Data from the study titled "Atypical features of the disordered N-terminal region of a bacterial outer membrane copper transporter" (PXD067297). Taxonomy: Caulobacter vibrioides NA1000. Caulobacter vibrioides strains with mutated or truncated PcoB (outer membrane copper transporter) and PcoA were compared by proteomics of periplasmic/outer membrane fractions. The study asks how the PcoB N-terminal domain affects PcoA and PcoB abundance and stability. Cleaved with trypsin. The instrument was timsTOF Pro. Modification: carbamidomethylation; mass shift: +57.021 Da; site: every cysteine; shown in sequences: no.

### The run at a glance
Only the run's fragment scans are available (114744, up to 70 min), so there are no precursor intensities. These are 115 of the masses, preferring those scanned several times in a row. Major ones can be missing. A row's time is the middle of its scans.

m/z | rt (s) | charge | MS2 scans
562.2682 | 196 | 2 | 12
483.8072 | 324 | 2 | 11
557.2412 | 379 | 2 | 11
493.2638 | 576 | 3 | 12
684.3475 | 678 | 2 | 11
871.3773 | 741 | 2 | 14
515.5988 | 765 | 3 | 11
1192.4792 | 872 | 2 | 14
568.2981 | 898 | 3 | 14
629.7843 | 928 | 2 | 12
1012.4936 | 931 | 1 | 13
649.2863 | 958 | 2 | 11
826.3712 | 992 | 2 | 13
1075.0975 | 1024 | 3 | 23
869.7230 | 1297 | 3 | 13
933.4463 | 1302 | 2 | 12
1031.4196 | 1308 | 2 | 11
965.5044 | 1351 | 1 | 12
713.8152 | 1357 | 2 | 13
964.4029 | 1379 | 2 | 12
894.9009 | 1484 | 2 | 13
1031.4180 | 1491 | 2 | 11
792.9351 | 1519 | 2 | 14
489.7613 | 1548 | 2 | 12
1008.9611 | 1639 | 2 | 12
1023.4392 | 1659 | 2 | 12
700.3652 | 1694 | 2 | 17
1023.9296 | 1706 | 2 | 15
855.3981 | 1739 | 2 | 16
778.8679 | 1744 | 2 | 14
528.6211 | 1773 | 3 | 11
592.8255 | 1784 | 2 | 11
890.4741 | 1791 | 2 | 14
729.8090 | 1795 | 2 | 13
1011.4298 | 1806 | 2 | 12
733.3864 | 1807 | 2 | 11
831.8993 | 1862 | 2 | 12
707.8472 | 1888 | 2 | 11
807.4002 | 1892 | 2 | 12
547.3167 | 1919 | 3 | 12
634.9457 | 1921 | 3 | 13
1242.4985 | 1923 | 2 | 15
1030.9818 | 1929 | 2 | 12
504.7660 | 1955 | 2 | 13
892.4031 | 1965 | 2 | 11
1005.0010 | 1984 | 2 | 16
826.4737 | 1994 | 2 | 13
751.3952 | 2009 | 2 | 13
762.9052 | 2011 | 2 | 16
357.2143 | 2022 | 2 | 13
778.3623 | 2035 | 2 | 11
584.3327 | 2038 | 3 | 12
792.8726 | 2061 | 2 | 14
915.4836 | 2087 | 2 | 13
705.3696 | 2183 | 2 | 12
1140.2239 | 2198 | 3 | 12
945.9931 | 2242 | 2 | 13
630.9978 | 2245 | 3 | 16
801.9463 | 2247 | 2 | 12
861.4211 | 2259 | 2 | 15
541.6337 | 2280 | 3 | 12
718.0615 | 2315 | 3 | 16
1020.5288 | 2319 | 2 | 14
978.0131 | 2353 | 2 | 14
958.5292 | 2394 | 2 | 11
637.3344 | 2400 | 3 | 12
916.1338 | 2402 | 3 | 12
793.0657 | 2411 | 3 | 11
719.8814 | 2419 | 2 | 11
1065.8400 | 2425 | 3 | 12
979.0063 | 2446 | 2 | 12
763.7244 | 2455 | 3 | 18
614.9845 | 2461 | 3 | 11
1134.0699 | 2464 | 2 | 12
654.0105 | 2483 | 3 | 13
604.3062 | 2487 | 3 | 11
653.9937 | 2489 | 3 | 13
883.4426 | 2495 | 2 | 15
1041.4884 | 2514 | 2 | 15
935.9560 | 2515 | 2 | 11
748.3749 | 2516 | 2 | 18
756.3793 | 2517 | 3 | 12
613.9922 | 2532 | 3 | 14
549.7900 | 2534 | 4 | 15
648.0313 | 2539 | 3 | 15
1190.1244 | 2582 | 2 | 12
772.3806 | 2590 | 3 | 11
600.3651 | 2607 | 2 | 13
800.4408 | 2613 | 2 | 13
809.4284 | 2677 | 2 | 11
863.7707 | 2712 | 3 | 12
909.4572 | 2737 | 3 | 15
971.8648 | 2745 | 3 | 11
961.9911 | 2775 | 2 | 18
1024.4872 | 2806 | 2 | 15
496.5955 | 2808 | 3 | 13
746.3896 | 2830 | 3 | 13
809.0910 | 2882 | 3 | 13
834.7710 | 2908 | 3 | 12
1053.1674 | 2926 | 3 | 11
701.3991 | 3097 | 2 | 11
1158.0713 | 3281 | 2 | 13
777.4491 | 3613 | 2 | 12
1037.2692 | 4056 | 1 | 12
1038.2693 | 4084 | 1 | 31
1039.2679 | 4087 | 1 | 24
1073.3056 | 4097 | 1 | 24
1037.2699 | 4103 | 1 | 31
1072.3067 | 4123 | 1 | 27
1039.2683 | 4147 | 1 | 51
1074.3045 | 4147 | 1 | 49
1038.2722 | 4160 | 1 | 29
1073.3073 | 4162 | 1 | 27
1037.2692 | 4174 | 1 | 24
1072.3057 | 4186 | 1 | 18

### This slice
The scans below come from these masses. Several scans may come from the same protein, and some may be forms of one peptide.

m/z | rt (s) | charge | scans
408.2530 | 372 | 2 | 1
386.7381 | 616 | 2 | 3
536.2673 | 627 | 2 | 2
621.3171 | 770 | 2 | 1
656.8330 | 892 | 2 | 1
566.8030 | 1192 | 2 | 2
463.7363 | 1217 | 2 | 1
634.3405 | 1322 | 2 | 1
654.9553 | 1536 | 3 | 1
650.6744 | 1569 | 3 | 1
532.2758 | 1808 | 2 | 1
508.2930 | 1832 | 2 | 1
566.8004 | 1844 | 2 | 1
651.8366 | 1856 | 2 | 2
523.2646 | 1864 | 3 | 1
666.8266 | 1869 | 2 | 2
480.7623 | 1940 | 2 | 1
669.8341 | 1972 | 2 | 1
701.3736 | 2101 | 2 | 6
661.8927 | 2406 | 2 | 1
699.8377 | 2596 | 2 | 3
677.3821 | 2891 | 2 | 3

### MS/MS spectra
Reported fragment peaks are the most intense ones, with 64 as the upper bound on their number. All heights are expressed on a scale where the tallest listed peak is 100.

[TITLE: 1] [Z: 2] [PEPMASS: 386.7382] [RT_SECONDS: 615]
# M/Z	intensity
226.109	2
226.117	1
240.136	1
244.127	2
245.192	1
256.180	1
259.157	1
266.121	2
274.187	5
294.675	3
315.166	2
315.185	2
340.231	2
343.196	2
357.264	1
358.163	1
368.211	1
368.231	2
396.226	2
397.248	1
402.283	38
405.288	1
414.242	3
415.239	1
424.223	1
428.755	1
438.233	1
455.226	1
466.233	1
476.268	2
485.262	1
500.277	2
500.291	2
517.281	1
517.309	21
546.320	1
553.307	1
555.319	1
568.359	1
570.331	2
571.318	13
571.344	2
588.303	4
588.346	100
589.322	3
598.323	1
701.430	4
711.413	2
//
Hits:
#1 AIADKVR (confident, 99%)
Marked peaks:
y2	274.187
y3	402.283
y4	517.309
y4++	259.157
y5	588.346
y5++	294.675
y6	701.430
y4-NH3	500.277
y5-H2O	570.331
y5-NH3	571.318
internal-DK	244.127
internal-ADK	315.166
internal-DKV	343.196

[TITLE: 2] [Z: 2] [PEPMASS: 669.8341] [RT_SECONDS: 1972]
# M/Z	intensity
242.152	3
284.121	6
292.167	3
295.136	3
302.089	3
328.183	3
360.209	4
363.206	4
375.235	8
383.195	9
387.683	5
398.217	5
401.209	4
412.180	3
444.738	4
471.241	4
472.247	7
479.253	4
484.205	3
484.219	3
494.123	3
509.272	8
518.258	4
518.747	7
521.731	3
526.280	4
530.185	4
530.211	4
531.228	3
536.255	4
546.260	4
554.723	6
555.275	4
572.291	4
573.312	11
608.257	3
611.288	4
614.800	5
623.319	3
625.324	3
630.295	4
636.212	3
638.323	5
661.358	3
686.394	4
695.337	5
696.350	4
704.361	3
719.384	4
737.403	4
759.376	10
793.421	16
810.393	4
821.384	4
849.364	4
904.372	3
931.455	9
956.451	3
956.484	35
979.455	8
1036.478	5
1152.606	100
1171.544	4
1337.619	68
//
Hits:
#1 GEPVYGINTGFGK (confident, 99%)
Marked peaks:
y5	509.272
y6	623.319
y8	793.421
y9	956.484
y11	1152.606
b3	284.121
b4	383.195
b5	546.260
b9	931.455
a5	518.258

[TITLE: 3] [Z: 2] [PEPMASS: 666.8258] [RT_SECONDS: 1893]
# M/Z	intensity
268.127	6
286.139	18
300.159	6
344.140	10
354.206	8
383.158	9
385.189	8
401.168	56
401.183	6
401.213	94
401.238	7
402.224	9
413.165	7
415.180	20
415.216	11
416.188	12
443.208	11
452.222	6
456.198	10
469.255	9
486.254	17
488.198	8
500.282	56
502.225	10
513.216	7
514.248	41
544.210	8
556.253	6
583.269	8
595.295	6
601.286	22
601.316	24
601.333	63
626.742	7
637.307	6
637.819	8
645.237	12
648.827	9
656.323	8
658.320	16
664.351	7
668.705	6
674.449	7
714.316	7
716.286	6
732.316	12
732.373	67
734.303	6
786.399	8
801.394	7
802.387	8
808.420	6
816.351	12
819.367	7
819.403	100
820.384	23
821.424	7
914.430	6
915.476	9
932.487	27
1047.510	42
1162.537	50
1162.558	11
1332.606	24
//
Hits:
#1 AVDDLSMTVPER (confident, 99%)
Marked peaks:
y3	401.213
y4	500.282
y5	601.333
y6	732.373
y7	819.403
y8	932.487
y9	1047.510
y10	1162.537
b3	286.139
b4	401.168
b5	514.248
b6	601.286
b7	732.316
y7-H2O	801.394
y7-NH3	802.387
b3-H2O	268.127
b4-H2O	383.158
b6-H2O	583.269
b7-H2O	714.316
b9-H2O	914.430
a5	486.254
p-NH3++	658.320

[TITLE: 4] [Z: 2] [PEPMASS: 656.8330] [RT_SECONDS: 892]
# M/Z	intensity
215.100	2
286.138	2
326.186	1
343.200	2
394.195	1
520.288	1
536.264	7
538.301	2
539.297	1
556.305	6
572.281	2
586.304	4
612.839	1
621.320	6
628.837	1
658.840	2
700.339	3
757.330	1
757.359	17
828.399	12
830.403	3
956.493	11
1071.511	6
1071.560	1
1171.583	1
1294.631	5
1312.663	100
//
Hits:
#1 AAVDKAGQYAYR (confident, 99%)
Marked peaks:
y4	572.281
y5	700.339
y6	757.359
y7	828.399
y8	956.493
y9	1071.511
y9++	536.264
y11++	621.320
b6	556.305
b6-H2O	538.301
p	1312.663
internal-AVD	286.138
internal-VDK	343.200

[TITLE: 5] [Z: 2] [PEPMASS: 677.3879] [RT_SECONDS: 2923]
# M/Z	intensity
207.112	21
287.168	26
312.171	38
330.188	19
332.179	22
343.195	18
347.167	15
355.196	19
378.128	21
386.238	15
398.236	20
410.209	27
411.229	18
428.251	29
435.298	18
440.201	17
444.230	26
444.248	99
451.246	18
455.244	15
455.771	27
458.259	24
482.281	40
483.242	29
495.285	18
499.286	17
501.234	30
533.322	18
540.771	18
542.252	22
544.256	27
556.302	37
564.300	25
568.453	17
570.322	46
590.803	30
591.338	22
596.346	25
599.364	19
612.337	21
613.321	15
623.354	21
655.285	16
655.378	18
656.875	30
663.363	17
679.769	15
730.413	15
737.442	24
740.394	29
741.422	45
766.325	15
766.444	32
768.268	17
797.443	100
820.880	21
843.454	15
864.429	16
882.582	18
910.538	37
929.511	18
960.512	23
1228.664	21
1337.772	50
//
Hits:
#1 SGAVIAAVGALPGVTA (probable, 90%)
Marked peaks:
y5	444.248
b5	428.251
b6	499.286
b7	570.322
b10	797.443
b11	910.538
y9-H2O	766.444
internal-PGVT	355.196

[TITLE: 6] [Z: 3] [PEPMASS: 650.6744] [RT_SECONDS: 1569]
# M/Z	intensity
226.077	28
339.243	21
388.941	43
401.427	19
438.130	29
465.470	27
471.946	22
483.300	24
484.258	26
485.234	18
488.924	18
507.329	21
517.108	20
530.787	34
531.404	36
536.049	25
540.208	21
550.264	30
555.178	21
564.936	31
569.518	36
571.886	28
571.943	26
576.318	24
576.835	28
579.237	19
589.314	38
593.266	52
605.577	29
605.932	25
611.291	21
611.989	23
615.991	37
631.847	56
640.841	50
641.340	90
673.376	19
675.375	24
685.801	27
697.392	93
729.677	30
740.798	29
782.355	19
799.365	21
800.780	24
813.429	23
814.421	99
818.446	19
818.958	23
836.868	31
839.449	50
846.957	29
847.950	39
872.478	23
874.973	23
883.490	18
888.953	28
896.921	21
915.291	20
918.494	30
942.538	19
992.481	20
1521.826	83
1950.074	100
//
Hits:
#1 DAAGNQLEPLKPAAEQAAR (probable, 90%)
Marked peaks:
y8	813.429
y12++	640.841
y13++	697.392
y14	1521.826
y15++	818.446
y16++	846.957
b8	799.365
y12-H2O++	631.847
b6-NH3	540.208
b10-NH3	992.481

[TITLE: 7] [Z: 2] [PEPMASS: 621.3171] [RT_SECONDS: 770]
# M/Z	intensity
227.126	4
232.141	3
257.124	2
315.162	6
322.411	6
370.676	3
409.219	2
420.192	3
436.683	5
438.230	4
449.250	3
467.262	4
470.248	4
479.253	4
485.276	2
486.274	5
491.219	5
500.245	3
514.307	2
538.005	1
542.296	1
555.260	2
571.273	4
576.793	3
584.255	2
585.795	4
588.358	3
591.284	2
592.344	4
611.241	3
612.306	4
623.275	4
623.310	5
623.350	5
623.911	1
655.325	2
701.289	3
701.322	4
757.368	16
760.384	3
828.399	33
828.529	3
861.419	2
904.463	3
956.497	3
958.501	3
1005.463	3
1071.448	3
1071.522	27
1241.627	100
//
Against scan 4, this peptide measures about 71.03 Da lighter. Recurring here: that scan's y6, y7, y8 and y9. Shifted by that mass, divided by the ion's charge: scan 4's b6 to 485.276 (b5 here), y11++ to 585.795 (y10++ here).
Hits:
#1 AVDKAGQYAYR (confident, 99%)
Marked peaks:
y3	409.219
y6	757.368
y7	828.399
y8	956.497
y9	1071.522
y10++	585.795
b5	485.276
b6	542.296
b9	904.463
y4-NH3	555.260
y6-NH3++	370.676
y10-H2O++	576.793
b5-H2O	467.262
p-H2O++	612.306
p	1241.627
internal-AGQ	257.124
internal-AGQY	420.192

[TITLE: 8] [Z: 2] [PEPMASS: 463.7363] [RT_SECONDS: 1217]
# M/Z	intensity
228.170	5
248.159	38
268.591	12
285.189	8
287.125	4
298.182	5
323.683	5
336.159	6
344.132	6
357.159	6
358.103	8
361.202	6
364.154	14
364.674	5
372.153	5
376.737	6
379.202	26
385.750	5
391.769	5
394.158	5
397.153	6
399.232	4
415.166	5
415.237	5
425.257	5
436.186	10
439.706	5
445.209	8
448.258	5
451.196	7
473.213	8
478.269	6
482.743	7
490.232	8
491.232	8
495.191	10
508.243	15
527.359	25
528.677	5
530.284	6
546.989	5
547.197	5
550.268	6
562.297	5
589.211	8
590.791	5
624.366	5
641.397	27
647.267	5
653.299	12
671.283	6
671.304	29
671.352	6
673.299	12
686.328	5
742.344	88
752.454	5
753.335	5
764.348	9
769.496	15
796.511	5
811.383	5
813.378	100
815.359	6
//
Hits:
#1 LAAYEMTK (confident, 99%)
Marked peaks:
y2	248.159
y3	379.202
y4	508.243
y5	671.304
y5++	336.159
y6	742.344
y7	813.378
y4-H2O	490.232
y5-H2O	653.299
a3	228.170
internal-AYEM	495.191
Apparently also in the isolation window: GVKNPIGLK (2+, m/z 463.29): b4 399.232, y5 527.359, y6 641.397, y7 769.496

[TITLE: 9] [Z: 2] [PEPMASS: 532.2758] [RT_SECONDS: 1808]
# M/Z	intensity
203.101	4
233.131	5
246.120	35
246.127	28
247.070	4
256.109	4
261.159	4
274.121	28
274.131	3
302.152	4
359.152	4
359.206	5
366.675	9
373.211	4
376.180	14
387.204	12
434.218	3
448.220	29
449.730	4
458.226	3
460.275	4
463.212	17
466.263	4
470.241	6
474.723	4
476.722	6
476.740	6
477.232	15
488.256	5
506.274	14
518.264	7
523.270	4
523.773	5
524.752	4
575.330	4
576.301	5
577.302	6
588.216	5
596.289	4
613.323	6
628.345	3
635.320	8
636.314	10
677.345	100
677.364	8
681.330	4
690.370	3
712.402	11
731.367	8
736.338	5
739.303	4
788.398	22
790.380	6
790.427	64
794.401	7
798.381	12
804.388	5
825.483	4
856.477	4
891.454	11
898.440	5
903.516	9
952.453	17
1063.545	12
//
Hits: unidentified

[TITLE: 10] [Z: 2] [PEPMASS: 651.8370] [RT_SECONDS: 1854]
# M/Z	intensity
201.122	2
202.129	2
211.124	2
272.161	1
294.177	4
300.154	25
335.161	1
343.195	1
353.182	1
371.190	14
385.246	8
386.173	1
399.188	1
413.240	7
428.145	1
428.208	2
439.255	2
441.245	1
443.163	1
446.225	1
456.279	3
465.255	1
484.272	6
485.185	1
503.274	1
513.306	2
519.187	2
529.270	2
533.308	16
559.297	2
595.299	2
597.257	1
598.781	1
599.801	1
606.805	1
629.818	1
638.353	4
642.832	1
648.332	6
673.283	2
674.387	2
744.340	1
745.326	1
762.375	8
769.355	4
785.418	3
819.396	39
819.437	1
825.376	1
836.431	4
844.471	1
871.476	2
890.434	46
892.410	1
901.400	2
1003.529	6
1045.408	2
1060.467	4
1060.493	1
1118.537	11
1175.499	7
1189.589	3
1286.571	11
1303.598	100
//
Hits:
#1 LADIAGNDPAAFK (confident, 99%)
Marked peaks:
y2	294.177
y5	533.308
y6	648.332
y7	762.375
y8	819.396
y9	890.434
y10	1003.529
y11	1118.537
y12	1189.589
y12++	595.299
b3	300.154
b4	413.240
b5	484.272
a3	272.161
a4	385.246
a5	456.279
p-H2O++	642.832
internal-ADIA	371.190

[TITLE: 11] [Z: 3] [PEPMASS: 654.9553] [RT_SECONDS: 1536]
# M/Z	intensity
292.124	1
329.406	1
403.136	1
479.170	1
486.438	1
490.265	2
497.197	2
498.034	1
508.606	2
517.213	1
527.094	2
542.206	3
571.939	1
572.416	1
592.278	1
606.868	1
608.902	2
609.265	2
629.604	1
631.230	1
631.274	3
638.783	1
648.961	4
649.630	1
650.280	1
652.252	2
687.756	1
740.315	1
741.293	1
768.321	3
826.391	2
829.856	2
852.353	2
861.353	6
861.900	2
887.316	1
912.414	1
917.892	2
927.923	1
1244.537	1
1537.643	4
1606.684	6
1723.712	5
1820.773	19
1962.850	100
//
Hits: unassigned

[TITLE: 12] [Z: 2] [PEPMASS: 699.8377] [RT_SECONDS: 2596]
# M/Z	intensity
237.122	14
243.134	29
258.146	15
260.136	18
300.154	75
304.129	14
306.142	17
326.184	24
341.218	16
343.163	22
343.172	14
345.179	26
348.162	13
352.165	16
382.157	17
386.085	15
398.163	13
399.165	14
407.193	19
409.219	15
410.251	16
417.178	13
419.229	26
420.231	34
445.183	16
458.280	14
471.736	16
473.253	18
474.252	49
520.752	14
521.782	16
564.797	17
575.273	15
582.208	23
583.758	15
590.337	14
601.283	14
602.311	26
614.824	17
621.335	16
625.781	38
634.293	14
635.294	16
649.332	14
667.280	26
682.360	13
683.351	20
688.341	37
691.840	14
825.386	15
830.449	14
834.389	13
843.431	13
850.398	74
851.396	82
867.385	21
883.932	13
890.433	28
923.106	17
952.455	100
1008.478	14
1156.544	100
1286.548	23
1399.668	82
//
Hits:
#1 LEGFTYSQFIHG (confident, 99%)
Marked peaks:
y3	326.184
y4	473.253
y6	688.341
y7	851.396
y8	952.455
y10	1156.544
b2	243.134
b3	300.154
y7-NH3	834.389
y11-H2O++	634.293
internal-GFT	306.142

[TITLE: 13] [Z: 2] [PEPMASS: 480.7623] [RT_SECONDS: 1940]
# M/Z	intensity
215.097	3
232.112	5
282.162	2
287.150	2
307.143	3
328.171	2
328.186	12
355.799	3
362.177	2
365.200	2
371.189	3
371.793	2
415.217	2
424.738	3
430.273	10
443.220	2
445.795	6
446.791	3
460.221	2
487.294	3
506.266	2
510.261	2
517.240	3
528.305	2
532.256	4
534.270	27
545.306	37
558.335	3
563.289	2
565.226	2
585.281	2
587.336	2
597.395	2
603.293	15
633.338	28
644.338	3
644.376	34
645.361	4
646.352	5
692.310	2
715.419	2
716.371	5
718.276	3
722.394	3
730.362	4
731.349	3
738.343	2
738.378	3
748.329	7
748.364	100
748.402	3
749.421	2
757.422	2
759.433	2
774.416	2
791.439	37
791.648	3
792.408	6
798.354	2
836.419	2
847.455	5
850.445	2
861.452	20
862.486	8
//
Hits:
#1 VLDVVEMR (likely, 80%)
Marked peaks:
y4	534.270
y5	633.338
y6	748.364
y7	861.452
b3	328.186
y4-NH3	517.240

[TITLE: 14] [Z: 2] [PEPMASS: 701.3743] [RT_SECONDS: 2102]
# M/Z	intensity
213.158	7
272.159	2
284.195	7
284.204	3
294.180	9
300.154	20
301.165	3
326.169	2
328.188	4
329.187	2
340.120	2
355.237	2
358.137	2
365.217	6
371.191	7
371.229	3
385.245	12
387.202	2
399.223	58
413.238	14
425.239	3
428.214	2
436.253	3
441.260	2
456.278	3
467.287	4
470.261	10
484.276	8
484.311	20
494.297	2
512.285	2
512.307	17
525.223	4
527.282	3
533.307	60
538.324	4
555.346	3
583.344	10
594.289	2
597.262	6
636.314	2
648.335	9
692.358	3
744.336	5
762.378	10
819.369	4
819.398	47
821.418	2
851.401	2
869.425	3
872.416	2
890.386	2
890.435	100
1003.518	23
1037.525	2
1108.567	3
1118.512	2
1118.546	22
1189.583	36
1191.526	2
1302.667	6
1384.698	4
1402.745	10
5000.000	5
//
Compared with scan 10, the neutral mass is about 99.07 Da heavier. The peaks in common include scan 10's y5, y6, y7, y8, y9, y10, y11 and y12. Moved by the same mass: scan 10's b3 to 399.223 (b4 here), b4 to 512.307 (b5 here), b5 to 583.344 (b6 here).
Hits:
#1 VLADIAGNDPAAFK (confident, 99%)
Marked peaks:
y2	294.180
y3	365.217
y4	436.253
y5	533.307
y6	648.335
y7	762.378
y8	819.398
y9	890.435
y10	1003.518
y11	1118.546
y12	1189.583
y13	1302.667
b2	213.158
b3	284.195
b4	399.223
b5	512.307
b6	583.344
b11	1037.525
b12	1108.567
y9-H2O	872.416
b5-H2O	494.297
a4	371.229
a5	484.311
a6	555.346
internal-LAD	300.154
internal-AGND	358.137
internal-ADIA	371.191
internal-PAAF	387.202
internal-LADI	413.238

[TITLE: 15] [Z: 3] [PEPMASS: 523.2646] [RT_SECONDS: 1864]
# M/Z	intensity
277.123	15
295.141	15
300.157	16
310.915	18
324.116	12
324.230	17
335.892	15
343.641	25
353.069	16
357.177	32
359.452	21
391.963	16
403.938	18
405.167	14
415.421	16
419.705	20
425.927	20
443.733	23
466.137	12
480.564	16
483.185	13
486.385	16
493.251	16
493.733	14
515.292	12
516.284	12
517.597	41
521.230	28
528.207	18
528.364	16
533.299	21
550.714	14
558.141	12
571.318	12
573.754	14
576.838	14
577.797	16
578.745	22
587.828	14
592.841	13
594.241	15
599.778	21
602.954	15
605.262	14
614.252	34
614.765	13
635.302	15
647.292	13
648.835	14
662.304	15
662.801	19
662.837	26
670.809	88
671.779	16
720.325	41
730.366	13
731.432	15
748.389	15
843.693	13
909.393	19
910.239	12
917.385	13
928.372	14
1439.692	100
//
Hits:
#1 KVLADIAGNDPAAFK + a calcium ion in place of two protons (+37.947 Da) (site open) (probable, 90%)
Marked peaks:
y5	533.299
y6++	343.641
y9	928.372
y10++	521.230
y11++	578.745
y12++	614.252
y13++	670.809
y14	1439.692
y14++	720.325
y14+++	480.564
y5-NH3	516.284
y12-H2O++	605.262
y13-NH3++	662.304
b3-NH3	324.230
p-NH3+++	517.597
y13-NH3++ iso1	662.801

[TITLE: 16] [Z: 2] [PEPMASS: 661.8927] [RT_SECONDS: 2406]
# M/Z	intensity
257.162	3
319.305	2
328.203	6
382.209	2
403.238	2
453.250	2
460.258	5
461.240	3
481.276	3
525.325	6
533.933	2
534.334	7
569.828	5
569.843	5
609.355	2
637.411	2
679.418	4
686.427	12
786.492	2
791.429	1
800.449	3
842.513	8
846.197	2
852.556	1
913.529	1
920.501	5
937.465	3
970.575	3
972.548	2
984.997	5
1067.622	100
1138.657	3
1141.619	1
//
Hits:
#1 LAAPGAGVLIGVER (confident, 99%)
Marked peaks:
y3	403.238
y4	460.258
y6	686.427
y8	842.513
y9	913.529
y10	970.575
y11	1067.622
y12	1138.657
y12++	569.828
b6	481.276
internal-PGAGV	382.209

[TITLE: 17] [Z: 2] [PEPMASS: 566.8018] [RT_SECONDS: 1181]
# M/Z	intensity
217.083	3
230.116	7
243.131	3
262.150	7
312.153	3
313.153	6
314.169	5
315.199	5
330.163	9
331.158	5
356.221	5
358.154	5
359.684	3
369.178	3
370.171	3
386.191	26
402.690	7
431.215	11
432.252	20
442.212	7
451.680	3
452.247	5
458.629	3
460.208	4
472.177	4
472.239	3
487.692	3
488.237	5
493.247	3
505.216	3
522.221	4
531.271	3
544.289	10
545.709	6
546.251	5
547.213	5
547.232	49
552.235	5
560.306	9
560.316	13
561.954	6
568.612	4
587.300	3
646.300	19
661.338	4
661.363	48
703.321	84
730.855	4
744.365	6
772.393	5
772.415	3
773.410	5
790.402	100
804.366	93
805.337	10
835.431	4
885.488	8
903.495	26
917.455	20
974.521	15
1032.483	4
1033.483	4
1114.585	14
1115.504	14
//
Hits:
#1 SAAIETQGLSR (possible, 50%)
#2 SAALETQGLSR (possible, 50%)
Marked peaks (best match):
y2	262.150
y4	432.252
y5	560.316
y6	661.363
y7	790.402
y8	903.495
y8++	452.247
y9	974.521
b3	230.116
b5	472.239
y7-H2O	772.393
y8-H2O	885.488
internal-AIE	314.169
Apparently also in the isolation window: TDITGVCPDR (2+, m/z 567.26): b2 217.083, b3 330.163, b4 431.215, b5 488.237, y4 547.232, b6 587.300, y5 646.300, y6 703.321, y7 804.366, y8 917.455

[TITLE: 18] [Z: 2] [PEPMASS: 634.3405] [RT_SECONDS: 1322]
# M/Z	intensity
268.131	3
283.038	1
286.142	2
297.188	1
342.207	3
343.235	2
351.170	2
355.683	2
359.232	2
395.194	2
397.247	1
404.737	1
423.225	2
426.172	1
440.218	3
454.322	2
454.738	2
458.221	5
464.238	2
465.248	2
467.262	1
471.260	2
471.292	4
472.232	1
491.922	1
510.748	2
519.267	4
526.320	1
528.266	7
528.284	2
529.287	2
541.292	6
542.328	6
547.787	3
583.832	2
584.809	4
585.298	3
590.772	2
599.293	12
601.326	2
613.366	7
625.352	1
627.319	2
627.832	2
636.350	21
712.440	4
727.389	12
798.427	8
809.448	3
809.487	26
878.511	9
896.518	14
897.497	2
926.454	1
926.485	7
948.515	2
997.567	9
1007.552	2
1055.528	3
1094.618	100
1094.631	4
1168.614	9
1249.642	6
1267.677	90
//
Hits:
#1 VLEQAKGFYGR (confident, 99%)
Marked peaks:
y5	599.293
y6	727.389
y7	798.427
y8	926.485
y9	1055.528
y9++	528.266
y10	1168.614
y10++	584.809
b3	342.207
b5	541.292
y6-NH3++	355.683
y9-H2O++	519.267
p	1267.677

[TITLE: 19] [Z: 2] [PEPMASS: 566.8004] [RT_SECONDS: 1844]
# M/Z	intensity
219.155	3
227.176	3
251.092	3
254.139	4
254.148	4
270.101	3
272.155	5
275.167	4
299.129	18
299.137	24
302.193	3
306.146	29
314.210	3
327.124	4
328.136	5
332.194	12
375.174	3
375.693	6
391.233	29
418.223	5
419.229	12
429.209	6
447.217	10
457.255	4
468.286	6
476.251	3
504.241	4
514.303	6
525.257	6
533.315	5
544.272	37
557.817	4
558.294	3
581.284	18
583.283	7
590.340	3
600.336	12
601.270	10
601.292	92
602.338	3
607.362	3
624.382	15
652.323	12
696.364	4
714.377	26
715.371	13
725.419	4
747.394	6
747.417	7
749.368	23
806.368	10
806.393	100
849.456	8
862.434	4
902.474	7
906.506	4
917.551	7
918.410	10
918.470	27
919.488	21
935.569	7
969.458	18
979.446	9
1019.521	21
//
Hits:
#1 ITGFLGPN[Deamidated]GAGK (confident, 99%)
Marked peaks:
y3	275.167
y4	332.194
y5	447.217
y6	544.272
y7	601.292
y8	714.377
y10	918.470
y11	1019.521
b3	272.155
b4	419.229
b3-H2O	254.148
b5-H2O	514.303
b11-NH3	969.458
a4	391.233
p-NH3++	558.294
internal-TGF	306.146

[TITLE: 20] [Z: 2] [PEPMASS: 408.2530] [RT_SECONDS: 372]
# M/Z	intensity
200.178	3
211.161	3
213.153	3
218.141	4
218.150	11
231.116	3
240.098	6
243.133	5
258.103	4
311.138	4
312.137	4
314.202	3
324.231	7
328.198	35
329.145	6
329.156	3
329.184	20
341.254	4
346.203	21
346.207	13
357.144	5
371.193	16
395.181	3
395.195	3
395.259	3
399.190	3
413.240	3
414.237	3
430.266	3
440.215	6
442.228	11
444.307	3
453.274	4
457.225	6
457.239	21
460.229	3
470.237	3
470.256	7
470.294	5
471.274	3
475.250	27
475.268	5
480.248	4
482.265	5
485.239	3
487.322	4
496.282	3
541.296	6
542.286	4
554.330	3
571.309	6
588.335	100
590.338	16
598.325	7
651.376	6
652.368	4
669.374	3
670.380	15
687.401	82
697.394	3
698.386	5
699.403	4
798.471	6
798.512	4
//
Hits:
#1 KVLEQAK (confident, 99%)
Marked peaks:
y2	218.150
y3	346.207
y4	475.250
y5	588.335
y6	687.401
b3	341.254
b4	470.294
y3-H2O	328.198
y3-NH3	329.184
y4-H2O	457.239
y5-NH3	571.309
y6-NH3	670.380
b3-NH3	324.231
b4-NH3	453.274
b6-H2O	651.376
b6-NH3	652.368
a2	200.178
internal-LE	243.133
internal-EQA	329.145
internal-LEQ	371.193
internal-LEQA	442.228

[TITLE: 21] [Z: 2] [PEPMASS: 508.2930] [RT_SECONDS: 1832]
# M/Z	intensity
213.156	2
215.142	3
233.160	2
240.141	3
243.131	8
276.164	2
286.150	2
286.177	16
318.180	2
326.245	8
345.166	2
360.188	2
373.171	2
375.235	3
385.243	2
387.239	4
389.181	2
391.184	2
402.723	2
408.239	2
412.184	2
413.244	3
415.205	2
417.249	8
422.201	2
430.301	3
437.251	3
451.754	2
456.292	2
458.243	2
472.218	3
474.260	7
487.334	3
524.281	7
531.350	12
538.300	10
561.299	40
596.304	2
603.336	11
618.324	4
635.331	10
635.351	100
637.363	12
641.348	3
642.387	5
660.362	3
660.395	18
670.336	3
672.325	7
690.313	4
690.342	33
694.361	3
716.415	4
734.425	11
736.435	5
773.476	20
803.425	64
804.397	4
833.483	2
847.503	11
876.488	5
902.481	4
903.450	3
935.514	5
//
Hits:
#1 LVLEGELSR (confident, 99%)
Marked peaks:
y3	375.235
y5	561.299
y6	690.342
y7	803.425
y8	902.481
y8++	451.754
b2	213.156
b3	326.245
b6	641.348
y6-H2O	672.325
b7-H2O	736.435

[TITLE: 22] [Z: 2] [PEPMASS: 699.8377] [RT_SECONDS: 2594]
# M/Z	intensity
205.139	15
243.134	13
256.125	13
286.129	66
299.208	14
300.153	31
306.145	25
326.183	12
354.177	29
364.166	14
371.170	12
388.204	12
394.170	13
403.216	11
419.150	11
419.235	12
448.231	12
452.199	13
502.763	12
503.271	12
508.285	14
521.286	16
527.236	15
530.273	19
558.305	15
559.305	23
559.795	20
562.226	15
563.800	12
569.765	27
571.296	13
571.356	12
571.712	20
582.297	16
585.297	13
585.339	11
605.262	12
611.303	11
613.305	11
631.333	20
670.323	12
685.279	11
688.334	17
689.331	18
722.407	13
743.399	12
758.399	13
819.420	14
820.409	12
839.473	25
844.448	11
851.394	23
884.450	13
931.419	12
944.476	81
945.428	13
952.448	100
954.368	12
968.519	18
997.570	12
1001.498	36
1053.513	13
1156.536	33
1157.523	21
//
The same precursor as scan 12 and at about the same time. The peaks in common include scan 12's b2, b3, y3, y6, y7, y8 and y10.
Hits:
#1 LEGFTYSQFIHG (confident, 99%)
Marked peaks:
y3	326.183
y6	688.334
y7	851.394
y8	952.448
y10	1156.536
b2	243.134
b3	300.153
y6-H2O	670.323
y10-H2O++	569.765
internal-GFT	306.145

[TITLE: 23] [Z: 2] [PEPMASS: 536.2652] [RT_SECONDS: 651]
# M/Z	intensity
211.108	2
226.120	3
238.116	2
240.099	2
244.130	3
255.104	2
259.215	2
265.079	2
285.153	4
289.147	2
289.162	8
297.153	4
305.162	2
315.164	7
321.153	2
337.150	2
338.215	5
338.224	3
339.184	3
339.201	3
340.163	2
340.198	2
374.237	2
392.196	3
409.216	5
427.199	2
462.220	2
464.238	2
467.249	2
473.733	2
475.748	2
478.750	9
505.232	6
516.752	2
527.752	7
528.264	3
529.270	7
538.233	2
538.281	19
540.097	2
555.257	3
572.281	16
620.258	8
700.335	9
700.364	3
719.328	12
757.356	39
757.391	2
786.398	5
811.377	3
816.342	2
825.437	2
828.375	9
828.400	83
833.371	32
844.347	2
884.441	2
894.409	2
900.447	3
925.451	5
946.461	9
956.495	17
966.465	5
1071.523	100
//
Relative to scan 7, this peptide measures about 170.10 Da lighter. Recurring here: scan 7's y3, y6, y7 and y8. Shifted by that mass: that scan's b5 to 315.164 (b3 here).
Hits:
#1 DKAGQYAYR (confident, 99%)
Marked peaks:
y3	409.216
y4	572.281
y5	700.335
y6	757.356
y7	828.400
y8	956.495
y8++	478.750
b2	244.130
b3	315.164
y2-NH3	321.153
y3-NH3	392.196
y4-NH3	555.257
y7-NH3	811.377
b2-H2O	226.120
b3-H2O	297.153
p-NH3++	527.752
p	1071.523

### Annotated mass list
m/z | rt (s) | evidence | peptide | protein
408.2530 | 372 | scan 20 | KVLEQAK | rplT
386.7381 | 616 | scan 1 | AIADKVR | rplT
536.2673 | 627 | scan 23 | DKAGQYAYR | rplT
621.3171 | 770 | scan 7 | AVDKAGQYAYR | rplT
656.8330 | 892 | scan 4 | AAVDKAGQYAYR | rplT
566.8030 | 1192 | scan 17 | SAAIETQGLSR (I or L uncertain) | ABC transporter ATP-binding cassette domain protein (A0A0H3CCZ3)
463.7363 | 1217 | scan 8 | LAAYEMTK | LacI-family transcriptional regulator (A0A0H3C9V7)
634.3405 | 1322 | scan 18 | VLEQAKGFYGR | rplT
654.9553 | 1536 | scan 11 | not assigned | -
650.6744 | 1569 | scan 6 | DAAGNQLEPLKPAAEQAAR | Uncharacterized protein (A0A0H3C5W3)
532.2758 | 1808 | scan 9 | not assigned | -
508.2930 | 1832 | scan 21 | LVLEGELSR | ABC transporter ATP-binding cassette domain protein (A0A0H3CCZ3)
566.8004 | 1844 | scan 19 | ITGFLGPN[Deamidated]GAGK | ABC transporter ATP-binding protein (A0A0H3CC83)
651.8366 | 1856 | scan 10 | LADIAGNDPAAFK | rplT
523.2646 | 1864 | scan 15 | KVLADIAGNDPAAFK plus a calcium ion in place of two protons (+37.947 Da), site not determined | rplT
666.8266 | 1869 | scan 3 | AVDDLSMTVPER | ABC transporter ATP-binding cassette domain protein (A0A0H3CCZ3)
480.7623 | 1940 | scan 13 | VLDVVEMR (uncertain) | ABC transporter ATP-binding cassette domain protein (A0A0H3CCZ3), if the peptide is right
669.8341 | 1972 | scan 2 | GEPVYGINTGFGK | hutH
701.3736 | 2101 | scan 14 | VLADIAGNDPAAFK | rplT
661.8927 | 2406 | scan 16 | LAAPGAGVLIGVER | Uncharacterized protein (A0A0H3C5W3)
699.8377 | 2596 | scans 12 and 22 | LEGFTYSQFIHG | rplT
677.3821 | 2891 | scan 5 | SGAVIAAVGALPGVTA | hutH

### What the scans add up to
- Scans 1, 4, 7, 10, 12, 14, 15, 18, 20, 22 and 23: 10 peptides of Large ribosomal subunit protein bL20 (rplT, B8H308). These scans cover residues 16-27, 37-48, 71-82 and 93-114 of its 118 residues.
- Scans 2 and 5: 2 peptides of Histidine ammonia-lyase (hutH, B8H2S1). These scans cover residues 53-65 and 498-513 of its 513 residues.
- Scans 3, 17 and 21: 3 peptides of ABC transporter ATP-binding cassette domain protein (CCNA_03389, A0A0H3CCZ3). These scans cover residues 2-12, 19-30 and 210-218 of its 311 residues. Scan 13 may belong here too.
- Scans 6 and 16: 2 peptides of Uncharacterized protein (CCNA_00909, A0A0H3C5W3). These scans cover residues 12-30 and 82-95 of its 245 residues.